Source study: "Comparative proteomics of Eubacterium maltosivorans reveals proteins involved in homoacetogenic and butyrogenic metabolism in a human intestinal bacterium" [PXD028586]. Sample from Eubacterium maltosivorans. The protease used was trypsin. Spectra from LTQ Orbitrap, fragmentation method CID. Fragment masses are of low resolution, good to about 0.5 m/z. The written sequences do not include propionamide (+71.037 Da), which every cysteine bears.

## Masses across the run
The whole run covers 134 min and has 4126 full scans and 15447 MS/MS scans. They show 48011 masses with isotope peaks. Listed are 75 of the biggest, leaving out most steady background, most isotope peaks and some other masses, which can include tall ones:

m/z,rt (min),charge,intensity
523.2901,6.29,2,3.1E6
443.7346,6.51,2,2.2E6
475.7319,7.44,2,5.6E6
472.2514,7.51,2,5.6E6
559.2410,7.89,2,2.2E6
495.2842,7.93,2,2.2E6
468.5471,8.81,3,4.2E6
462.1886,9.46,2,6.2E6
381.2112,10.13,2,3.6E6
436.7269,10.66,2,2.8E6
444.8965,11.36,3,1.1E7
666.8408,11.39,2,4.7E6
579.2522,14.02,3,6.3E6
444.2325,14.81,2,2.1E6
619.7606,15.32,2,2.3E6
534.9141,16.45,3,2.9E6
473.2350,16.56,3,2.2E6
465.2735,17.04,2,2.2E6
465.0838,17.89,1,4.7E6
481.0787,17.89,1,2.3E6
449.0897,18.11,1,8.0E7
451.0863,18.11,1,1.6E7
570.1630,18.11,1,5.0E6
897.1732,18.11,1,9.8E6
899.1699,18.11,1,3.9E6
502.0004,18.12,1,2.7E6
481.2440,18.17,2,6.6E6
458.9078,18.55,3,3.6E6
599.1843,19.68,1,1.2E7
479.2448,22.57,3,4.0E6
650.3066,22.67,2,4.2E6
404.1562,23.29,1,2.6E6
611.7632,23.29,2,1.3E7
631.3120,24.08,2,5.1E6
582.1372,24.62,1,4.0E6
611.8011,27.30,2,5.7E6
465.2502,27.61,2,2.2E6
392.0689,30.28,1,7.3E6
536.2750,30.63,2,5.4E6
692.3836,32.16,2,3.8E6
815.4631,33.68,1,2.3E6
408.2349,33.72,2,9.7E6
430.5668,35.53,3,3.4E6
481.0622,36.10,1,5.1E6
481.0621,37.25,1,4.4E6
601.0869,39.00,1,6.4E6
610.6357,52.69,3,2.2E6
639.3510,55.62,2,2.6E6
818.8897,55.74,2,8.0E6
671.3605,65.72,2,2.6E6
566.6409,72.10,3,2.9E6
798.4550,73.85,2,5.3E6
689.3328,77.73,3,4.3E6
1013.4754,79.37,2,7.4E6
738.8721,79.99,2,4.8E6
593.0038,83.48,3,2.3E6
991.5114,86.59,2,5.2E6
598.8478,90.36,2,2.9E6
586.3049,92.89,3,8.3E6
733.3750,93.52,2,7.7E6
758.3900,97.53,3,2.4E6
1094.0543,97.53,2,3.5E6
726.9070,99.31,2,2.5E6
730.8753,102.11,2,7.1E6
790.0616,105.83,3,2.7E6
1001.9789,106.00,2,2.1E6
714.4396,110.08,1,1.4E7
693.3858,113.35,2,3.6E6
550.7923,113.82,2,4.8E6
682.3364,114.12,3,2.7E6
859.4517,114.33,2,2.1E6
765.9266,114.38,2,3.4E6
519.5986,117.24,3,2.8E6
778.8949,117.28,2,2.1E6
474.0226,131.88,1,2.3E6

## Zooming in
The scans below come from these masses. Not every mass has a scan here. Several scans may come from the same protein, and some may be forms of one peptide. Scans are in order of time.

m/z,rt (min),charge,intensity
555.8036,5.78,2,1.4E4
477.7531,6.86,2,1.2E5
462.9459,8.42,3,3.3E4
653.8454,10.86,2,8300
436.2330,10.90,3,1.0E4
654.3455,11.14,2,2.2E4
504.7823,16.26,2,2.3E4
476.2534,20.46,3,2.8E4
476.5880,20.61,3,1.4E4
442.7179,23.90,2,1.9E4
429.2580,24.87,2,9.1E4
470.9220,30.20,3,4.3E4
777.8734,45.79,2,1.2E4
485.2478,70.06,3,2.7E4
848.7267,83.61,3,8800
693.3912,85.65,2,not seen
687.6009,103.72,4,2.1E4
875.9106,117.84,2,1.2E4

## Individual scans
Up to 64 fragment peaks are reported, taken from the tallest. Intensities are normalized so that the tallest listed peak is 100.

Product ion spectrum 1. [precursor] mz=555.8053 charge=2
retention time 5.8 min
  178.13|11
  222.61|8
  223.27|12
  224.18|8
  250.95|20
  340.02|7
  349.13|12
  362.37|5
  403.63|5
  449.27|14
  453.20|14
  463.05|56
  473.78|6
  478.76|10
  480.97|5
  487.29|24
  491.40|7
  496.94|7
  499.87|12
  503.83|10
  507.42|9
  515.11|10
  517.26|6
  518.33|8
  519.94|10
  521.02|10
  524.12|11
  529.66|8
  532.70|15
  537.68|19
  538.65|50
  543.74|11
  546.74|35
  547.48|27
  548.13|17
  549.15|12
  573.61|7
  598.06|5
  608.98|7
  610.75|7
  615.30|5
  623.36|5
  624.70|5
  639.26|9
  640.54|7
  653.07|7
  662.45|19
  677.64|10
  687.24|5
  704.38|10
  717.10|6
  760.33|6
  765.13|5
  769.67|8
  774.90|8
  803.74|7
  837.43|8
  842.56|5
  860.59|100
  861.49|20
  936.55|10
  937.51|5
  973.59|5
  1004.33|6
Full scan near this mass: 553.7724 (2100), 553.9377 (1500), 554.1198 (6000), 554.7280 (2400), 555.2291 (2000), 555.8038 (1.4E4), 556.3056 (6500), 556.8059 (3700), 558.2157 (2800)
Sequence: HIGVGEGTGKR - high
Source protein: SufD family Fe-S cluster assembly protein (CPZ25_015610, A0A4V1GML2)
Peak labels:
223.27: a2+
250.95: b2+ or y5-H2O++
487.29: y10++
518.33: y5+
546.74: p-H2O++
687.24: y7-NH3+
704.38: y7+
842.56: y9-H2O+
860.59: y9+
861.49: y9+ M+1
936.55: b10+
937.51: b10+ M+1
973.59: y10+

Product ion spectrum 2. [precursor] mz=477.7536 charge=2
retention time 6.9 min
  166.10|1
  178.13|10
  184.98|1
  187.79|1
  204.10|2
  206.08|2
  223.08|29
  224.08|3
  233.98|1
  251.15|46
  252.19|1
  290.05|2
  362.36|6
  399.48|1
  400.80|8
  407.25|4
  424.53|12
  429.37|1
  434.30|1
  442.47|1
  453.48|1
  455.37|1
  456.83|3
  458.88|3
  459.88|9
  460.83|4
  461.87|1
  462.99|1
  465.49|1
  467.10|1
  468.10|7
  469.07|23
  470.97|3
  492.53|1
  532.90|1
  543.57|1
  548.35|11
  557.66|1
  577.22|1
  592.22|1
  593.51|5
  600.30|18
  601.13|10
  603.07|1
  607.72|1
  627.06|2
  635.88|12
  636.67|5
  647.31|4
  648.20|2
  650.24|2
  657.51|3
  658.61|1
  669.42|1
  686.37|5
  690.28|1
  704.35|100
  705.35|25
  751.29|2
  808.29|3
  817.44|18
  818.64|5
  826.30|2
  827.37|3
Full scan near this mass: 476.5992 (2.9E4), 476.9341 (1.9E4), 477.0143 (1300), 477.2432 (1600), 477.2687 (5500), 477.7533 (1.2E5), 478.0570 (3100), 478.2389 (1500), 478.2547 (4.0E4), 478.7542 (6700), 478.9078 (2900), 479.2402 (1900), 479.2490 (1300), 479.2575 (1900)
Compared with scan 1, the neutral mass is about 156.10 Da lighter. Shifted by that mass: scan 1's y5+ to 362.36 (y4+ here), y7+ to 548.35 (y6+ here), y9+ to 704.35 (y8+ here), y10+ to 817.44 (y9+ here).
Sequence: HIGVGEGTGK - very high
Source protein: SufD family Fe-S cluster assembly protein (CPZ25_015610, A0A4V1GML2)
Peak labels:
204.10: y2+
223.08: a2+
251.15: b2+
290.05: b3-H2O+
362.36: y4+
407.25: b4+
469.07: p-H2O++
548.35: y6+
647.31: y7+
648.20: y7+ M+1
650.24: b7+
686.37: y8-H2O+
704.35: y8+
705.35: y8+ M+1
751.29: b8+
808.29: b9+
817.44: y9+
818.64: y9+ M+1

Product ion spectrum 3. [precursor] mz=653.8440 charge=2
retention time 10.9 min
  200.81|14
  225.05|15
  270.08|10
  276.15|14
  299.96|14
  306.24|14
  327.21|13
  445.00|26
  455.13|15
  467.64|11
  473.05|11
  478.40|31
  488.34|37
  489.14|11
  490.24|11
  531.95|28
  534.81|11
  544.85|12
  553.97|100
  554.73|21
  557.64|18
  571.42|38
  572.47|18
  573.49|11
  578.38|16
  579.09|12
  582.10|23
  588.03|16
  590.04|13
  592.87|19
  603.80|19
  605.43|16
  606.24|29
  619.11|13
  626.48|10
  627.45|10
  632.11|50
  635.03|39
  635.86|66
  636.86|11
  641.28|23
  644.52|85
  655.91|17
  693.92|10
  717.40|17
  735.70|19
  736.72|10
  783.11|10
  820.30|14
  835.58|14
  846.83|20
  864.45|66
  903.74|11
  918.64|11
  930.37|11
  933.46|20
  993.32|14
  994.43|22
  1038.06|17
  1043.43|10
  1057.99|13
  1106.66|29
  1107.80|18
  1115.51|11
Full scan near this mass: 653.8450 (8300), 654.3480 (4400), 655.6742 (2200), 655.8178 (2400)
Sequence: TVLEEEKTTTR - very high
Source protein: Cobyric acid synthase (cobQ, A0A4P9CBA5)
Peak labels:
276.15: y2+
478.40: y4+
553.97: y9++
644.52: p-H2O++
864.45: y7+
1106.66: y9+
1107.80: y9+ M+1

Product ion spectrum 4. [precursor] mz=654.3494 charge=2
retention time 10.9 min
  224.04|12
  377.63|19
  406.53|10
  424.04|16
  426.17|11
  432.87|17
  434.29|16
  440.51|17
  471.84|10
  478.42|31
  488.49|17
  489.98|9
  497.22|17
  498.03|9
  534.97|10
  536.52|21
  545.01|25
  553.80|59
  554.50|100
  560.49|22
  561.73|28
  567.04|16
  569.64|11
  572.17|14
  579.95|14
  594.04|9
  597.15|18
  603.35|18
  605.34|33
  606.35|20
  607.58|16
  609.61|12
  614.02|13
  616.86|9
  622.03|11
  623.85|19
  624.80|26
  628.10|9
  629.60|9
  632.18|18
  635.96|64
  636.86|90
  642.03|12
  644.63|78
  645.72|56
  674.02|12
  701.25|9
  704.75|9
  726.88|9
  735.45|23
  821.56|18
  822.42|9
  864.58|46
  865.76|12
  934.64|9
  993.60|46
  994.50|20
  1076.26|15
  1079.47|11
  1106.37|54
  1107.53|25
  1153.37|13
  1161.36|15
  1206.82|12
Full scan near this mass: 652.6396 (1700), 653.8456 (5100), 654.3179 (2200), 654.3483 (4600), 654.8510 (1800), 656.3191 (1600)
Sequence: TVLEEEKTTTR as its M+1 isotope - very high
Source protein: Cobyric acid synthase (cobQ, A0A4P9CBA5)
Peak labels:
432.87: y7++
478.42: y4+
553.80: y9++
644.63: p-H2O++
701.25: b6+
735.45: y6+
864.58: y7+
865.76: y7+ M+1
993.60: y8+
994.50: y8+ M+1
1106.37: y9+
1107.53: y9+ M+1

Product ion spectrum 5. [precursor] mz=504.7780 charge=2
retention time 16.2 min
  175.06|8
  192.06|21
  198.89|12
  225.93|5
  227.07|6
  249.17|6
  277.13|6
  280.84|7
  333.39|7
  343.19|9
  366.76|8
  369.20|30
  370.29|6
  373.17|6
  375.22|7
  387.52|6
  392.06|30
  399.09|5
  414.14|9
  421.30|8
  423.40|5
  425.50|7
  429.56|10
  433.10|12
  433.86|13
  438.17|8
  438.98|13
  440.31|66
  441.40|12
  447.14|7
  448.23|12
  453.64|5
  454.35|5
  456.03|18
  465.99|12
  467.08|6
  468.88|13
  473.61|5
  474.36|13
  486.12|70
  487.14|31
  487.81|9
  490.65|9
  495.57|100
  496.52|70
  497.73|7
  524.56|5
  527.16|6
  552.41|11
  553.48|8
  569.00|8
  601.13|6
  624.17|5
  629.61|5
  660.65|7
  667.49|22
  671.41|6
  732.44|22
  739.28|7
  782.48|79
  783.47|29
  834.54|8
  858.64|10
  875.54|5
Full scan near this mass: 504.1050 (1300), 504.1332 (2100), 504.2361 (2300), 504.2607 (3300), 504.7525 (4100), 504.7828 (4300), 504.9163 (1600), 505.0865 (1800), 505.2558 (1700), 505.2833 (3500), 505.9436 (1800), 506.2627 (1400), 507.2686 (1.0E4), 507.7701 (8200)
Sequence: IIDNIAGHR - high
Source protein: GntR family transcriptional regulator (CPZ25_010585, A0A4P9C8E7)
Peak labels:
175.06: y1+
227.07: b2+
369.20: y3+
370.29: y3+ M+1
392.06: y7++
423.40: y4-NH3+
438.17: b4-H2O+
440.31: y4+
441.40: y4+ M+1
448.23: y8++
495.57: p-H2O++
552.41: b5-NH3+
667.49: y6+
782.48: y7+
783.47: y7+ M+1
834.54: b8+

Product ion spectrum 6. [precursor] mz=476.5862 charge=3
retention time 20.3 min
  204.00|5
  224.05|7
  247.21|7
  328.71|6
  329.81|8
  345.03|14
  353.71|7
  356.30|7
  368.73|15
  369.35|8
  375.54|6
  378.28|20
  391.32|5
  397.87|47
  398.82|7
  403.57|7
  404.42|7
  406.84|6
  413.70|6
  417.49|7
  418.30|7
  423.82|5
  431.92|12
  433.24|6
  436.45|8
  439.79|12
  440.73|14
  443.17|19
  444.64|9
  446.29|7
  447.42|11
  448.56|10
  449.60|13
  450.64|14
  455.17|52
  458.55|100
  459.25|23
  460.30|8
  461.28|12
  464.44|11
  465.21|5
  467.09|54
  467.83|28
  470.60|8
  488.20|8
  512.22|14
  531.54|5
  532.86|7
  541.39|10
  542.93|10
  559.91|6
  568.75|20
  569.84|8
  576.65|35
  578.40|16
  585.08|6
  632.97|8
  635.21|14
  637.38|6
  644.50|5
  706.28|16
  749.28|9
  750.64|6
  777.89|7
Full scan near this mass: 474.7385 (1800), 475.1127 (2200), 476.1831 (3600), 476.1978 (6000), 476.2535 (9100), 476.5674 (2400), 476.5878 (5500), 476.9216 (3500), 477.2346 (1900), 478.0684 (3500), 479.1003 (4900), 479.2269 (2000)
Sequence: M(+15.99)QELDHKAIGLR as its M+1 isotope - moderate
Source protein: XRE family transcriptional regulator (CPZ25_014255, A0A4P9CA74), if the peptide is right
Peak labels:
345.03: y3+
397.87: y7++
440.73: b7-H2O++
449.60: b7++
455.17: y8++
458.55: y4+
512.22: y9++ or y5-NH3+
576.65: y10++

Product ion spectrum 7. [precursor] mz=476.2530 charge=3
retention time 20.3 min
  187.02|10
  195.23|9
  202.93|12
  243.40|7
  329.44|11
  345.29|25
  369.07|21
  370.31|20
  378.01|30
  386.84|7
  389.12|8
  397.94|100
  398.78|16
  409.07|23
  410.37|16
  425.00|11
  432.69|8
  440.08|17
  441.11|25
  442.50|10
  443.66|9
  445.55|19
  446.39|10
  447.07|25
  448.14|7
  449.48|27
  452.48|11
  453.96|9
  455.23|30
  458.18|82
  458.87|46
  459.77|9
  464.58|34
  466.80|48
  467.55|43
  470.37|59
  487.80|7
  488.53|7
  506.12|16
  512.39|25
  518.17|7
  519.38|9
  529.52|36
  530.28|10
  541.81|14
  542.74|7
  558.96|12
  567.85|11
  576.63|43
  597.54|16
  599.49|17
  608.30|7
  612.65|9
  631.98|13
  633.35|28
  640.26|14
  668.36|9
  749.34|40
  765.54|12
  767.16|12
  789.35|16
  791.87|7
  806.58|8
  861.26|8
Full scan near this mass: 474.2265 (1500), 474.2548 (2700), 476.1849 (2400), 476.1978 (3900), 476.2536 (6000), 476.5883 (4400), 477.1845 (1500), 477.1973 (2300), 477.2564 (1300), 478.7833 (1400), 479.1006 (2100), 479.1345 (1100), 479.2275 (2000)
Sequence: M(+15.99)QELDHKAIGLR - very high
Source protein: XRE family transcriptional regulator (CPZ25_014255, A0A4P9CA74)
Peak labels:
329.44: y6++
345.29: y3+
397.94: y7++
455.23: y8++
458.18: y4+
470.37: p-H2O+++
518.17: b4+
529.52: y5+
541.81: b9++
576.63: y10++
633.35: b5+

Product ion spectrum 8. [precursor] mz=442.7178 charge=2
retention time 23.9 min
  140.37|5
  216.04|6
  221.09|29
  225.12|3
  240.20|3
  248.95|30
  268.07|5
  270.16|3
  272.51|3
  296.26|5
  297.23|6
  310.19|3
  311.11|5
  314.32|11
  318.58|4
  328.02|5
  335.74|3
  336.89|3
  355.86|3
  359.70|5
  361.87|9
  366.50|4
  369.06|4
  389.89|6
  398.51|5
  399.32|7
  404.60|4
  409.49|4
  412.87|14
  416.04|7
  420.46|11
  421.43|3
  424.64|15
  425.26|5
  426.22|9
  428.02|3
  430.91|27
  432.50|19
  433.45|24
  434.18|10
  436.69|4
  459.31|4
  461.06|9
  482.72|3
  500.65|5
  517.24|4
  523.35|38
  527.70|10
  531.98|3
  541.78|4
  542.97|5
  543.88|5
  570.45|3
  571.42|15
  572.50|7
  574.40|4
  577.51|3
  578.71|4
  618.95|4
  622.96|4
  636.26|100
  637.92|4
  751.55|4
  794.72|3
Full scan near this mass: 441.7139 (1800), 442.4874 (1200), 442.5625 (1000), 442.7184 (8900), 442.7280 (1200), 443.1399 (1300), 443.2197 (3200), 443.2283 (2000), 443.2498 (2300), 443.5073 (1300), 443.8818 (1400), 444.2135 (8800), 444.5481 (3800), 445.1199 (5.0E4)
Sequence: TFLNM(+15.99)SR - high
Source protein: XRE family transcriptional regulator (CPZ25_014255, A0A4P9CA74)
Peak labels:
221.09: a2+
248.95: b2+
361.87: b3+
433.45: p-H2O++
523.35: y4+
636.26: y5+

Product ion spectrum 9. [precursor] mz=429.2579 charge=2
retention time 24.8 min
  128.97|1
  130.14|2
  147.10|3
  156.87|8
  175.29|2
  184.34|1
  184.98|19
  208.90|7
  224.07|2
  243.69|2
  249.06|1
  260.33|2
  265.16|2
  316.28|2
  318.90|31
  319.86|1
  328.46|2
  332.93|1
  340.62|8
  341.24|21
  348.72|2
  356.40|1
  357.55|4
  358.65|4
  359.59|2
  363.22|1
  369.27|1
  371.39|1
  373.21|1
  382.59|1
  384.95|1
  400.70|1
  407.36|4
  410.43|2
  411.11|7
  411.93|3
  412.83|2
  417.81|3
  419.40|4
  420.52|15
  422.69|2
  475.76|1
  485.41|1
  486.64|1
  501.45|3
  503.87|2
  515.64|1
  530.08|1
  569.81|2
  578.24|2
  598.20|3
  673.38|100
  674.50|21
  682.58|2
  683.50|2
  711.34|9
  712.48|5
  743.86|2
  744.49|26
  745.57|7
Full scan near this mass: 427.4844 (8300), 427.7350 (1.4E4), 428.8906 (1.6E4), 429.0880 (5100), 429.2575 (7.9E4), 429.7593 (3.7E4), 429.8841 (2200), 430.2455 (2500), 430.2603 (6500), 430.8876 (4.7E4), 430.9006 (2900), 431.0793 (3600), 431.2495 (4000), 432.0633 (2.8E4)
Sequence: IAGDQIIK - very high
Source protein: SufD family Fe-S cluster assembly protein (CPZ25_015610, A0A4V1GML2)
Peak labels:
147.10: y1+
184.98: b2+
224.07: b3-H2O+
420.52: p-H2O++
501.45: y4+
673.38: y6+
674.50: y6+ M+1
711.34: b7+
712.48: b7+ M+1
744.49: y7+
745.57: y7+ M+1

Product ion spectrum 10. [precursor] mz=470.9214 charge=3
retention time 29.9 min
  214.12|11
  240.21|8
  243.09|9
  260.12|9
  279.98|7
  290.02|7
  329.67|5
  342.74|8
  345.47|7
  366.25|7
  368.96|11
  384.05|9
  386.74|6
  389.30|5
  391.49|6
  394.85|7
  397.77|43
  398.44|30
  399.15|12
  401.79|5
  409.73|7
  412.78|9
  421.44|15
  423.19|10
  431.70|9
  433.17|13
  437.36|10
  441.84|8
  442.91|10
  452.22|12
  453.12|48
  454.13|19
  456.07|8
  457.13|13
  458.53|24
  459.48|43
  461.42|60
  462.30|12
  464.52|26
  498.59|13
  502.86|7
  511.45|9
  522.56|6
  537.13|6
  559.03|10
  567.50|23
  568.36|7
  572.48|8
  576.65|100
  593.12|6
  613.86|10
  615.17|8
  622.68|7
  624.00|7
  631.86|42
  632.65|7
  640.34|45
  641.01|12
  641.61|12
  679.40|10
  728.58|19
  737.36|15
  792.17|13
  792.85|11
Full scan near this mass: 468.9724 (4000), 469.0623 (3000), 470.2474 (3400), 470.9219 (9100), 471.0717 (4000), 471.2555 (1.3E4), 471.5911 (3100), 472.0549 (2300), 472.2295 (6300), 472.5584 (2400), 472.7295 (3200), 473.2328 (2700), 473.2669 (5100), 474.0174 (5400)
Sequence: MQELDHKAIGLR - very high
Source protein: XRE family transcriptional regulator (CPZ25_014255, A0A4P9CA74)
Peak labels:
243.09: b2-NH3+
260.12: b2+
397.77: y7++
441.84: b7++
576.65: y10++
640.34: y11++

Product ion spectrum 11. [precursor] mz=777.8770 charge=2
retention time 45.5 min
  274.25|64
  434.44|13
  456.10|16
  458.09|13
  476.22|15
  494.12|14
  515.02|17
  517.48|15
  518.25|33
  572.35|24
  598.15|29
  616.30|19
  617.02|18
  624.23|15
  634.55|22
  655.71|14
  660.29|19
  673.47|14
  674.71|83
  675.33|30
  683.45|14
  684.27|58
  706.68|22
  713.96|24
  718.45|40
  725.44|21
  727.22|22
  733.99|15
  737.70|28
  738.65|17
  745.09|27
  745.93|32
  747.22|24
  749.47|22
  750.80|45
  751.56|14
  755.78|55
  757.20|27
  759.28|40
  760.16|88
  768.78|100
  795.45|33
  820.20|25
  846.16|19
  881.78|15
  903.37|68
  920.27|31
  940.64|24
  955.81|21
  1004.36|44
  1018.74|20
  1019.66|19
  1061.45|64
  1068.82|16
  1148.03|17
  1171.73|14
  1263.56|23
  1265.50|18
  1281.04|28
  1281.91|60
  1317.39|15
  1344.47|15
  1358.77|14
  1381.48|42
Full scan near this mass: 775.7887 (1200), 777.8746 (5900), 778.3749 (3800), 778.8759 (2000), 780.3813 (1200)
Sequence: TSTGFGTGGATVEDVR - very high
Source protein: Deoxyribose-phosphate aldolase (deoC, A0A4P9C454)
Peak labels:
274.25: y2+
476.22: b5-H2O+
494.12: b5+
518.25: y4+
684.27: y14++
718.45: y6+
768.78: p-H2O++
903.37: y9+
1004.36: y10+
1061.45: y11+
1263.56: b14-H2O+
1265.50: y13+

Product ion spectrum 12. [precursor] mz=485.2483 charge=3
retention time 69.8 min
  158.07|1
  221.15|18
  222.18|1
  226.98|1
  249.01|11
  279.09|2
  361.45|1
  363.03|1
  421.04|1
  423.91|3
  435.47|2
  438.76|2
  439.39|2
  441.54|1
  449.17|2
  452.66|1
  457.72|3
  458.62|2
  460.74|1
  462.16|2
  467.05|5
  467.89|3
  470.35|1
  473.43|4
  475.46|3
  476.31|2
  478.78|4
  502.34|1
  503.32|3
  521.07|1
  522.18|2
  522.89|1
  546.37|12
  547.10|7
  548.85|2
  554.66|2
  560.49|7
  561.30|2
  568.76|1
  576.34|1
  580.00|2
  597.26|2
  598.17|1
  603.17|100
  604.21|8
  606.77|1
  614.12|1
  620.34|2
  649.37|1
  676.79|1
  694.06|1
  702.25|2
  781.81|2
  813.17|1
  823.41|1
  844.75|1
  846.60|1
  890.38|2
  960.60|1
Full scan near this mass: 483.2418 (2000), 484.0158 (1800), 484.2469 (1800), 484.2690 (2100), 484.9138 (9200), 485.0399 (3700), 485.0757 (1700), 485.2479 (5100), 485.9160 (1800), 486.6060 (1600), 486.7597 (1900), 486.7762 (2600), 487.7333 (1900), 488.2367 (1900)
Sequence: TFLNMSRDELAR as its M+1 isotope - high
Source protein: XRE family transcriptional regulator (CPZ25_014255, A0A4P9CA74)
Peak labels:
221.15: a2+
249.01: b2+
423.91: y7++
546.37: y9++
603.17: y5+ or y10++

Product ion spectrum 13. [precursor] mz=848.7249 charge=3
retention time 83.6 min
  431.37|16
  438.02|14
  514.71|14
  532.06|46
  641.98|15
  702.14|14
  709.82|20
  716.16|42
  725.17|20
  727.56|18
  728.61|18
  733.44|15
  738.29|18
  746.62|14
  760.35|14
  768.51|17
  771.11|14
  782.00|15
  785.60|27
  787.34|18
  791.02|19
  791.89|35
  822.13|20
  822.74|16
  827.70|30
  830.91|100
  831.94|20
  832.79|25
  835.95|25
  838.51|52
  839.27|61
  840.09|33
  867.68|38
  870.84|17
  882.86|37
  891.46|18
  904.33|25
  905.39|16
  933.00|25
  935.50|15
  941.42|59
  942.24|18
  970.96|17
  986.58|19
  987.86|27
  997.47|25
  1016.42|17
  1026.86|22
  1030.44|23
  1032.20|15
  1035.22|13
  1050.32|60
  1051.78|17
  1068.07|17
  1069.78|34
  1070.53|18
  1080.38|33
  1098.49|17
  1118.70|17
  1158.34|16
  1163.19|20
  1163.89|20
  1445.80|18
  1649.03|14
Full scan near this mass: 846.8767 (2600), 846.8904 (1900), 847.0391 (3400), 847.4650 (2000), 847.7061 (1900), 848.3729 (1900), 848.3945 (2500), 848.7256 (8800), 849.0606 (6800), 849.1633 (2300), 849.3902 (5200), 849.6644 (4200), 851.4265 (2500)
Sequence: AFADEKTEFENYYDYGEPVKK as its M+1 isotope - low; or AFADEKTEFEN(+0.98)YYDYGEPVKK - very low
Source protein: RNA-binding transcriptional accessory protein (CPZ25_015100, A0A4P9CAJ4), if the peptide is right
Peak labels, assuming the first:
641.98: b11++
935.50: y8+
941.42: y15++
1069.78: y17++
1098.49: y9+
1118.70: y18-H2O++
1163.19: y19++
1445.80: b12+

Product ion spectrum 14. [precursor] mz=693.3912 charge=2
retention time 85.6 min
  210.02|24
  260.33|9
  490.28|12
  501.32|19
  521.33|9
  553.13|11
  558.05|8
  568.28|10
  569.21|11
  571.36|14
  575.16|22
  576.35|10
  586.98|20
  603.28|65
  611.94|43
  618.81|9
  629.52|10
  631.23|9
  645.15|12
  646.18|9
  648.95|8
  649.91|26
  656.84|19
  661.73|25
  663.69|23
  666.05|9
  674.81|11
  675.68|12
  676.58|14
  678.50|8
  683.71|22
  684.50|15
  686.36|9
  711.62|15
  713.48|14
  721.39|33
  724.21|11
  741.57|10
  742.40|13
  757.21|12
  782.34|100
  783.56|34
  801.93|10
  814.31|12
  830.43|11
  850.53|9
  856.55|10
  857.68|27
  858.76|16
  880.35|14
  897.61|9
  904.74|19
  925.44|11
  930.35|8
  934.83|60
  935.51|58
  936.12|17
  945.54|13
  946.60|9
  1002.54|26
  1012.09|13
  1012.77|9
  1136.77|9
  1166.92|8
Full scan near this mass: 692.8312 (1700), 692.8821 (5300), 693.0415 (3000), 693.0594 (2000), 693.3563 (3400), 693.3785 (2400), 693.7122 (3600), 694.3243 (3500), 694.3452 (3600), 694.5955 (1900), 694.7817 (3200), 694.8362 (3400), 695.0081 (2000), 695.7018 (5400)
Sequence: VLGLGYPGGPAIDR as its M+1 isotope - very high
Source protein: tRNA N6-adenosine threonylcarbamoyltransferase (tsaD, A0A4P9CBR0)
Peak labels:
571.36: y5+
586.98: y12++
603.28: b6+
683.71: p-H2O++
757.21: b8+
782.34: y8+
814.31: b9+
945.54: y9+
946.60: y9+ M+1
1002.54: y10+

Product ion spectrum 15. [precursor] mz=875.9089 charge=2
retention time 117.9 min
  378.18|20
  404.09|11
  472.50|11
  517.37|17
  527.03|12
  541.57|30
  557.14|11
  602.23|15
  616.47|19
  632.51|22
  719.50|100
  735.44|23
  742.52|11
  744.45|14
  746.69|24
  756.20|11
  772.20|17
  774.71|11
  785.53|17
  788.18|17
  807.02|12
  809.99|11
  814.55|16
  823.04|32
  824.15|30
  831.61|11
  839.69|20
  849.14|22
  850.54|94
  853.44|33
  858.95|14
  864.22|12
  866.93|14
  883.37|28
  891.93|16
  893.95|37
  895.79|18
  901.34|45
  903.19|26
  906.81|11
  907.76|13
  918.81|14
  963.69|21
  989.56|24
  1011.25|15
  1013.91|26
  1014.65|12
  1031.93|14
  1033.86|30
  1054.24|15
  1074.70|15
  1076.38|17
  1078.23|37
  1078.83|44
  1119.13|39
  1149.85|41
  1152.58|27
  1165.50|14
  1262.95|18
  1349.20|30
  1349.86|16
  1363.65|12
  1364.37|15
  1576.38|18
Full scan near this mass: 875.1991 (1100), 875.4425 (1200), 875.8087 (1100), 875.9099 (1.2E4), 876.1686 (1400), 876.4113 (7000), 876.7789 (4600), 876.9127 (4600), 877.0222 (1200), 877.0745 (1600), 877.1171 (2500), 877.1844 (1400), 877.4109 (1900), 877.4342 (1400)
Sequence: GAMQTLADIMSDDNLR - very high
Source protein: Aspartate aminotransferase (CPZ25_001700, A0A4P9C666)
Peak labels:
472.50: b5-NH3+
517.37: y4+
602.23: b6+
632.51: y5+
719.50: y6+
746.69: y13++
850.54: y7+
866.93: p-H2O++
963.69: y8+
1014.65: b10-H2O+
1078.83: y9+
1149.85: y10+
1262.95: y11+
1349.86: b13+
1363.65: y12+

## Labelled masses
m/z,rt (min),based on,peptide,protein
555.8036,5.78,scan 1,HIGVGEGTGKR,SufD family Fe-S cluster assembly protein (A0A4V1GML2)
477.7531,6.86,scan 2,HIGVGEGTGK,SufD family Fe-S cluster assembly protein (A0A4V1GML2)
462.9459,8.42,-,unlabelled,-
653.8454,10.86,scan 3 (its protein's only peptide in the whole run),TVLEEEKTTTR,cobQ (rests on one peptide)
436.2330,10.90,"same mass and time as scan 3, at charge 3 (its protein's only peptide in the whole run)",TVLEEEKTTTR,cobQ (rests on one peptide)
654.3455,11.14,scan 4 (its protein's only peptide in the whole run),TVLEEEKTTTR as its M+1 isotope,cobQ (rests on one peptide)
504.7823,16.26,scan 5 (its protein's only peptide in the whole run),IIDNIAGHR,GntR family transcriptional regulator (A0A4P9C8E7) (rests on one peptide)
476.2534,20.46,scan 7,M(+15.99)QELDHKAIGLR,XRE family transcriptional regulator (A0A4P9CA74)
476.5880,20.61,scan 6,M(+15.99)QELDHKAIGLR as its M+1 isotope (uncertain),"XRE family transcriptional regulator (A0A4P9CA74), if the peptide is right"
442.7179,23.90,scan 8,TFLNM(+15.99)SR,XRE family transcriptional regulator (A0A4P9CA74)
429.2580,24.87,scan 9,IAGDQIIK,SufD family Fe-S cluster assembly protein (A0A4V1GML2)
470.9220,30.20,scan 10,MQELDHKAIGLR,XRE family transcriptional regulator (A0A4P9CA74)
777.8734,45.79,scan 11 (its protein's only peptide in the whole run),TSTGFGTGGATVEDVR,deoC (rests on one peptide)
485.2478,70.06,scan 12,TFLNMSRDELAR as its M+1 isotope,XRE family transcriptional regulator (A0A4P9CA74)
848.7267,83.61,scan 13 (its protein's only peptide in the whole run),AFADEKTEFENYYDYGEPVKK as its M+1 isotope (uncertain),"RNA-binding transcriptional accessory protein (A0A4P9CAJ4), if the peptide is right (rests on one peptide)"
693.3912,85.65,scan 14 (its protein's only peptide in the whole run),VLGLGYPGGPAIDR as its M+1 isotope,tsaD (rests on one peptide)
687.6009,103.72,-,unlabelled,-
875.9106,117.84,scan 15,GAMQTLADIMSDDNLR,Aspartate aminotransferase (A0A4P9C666)

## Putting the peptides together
- Scans 1, 2 and 9: 3 peptides of SufD family Fe-S cluster assembly protein (CPZ25_015610, A0A4V1GML2). These scans cover residues 130-140 and 278-285 of its 306 residues.
- Scans 7, 8, 10 and 12: 3 peptides of XRE family transcriptional regulator (CPZ25_014255, A0A4P9CA74). These scans cover residues 1-12 and 18-29 of its 112 residues. Scan 6 may belong here too.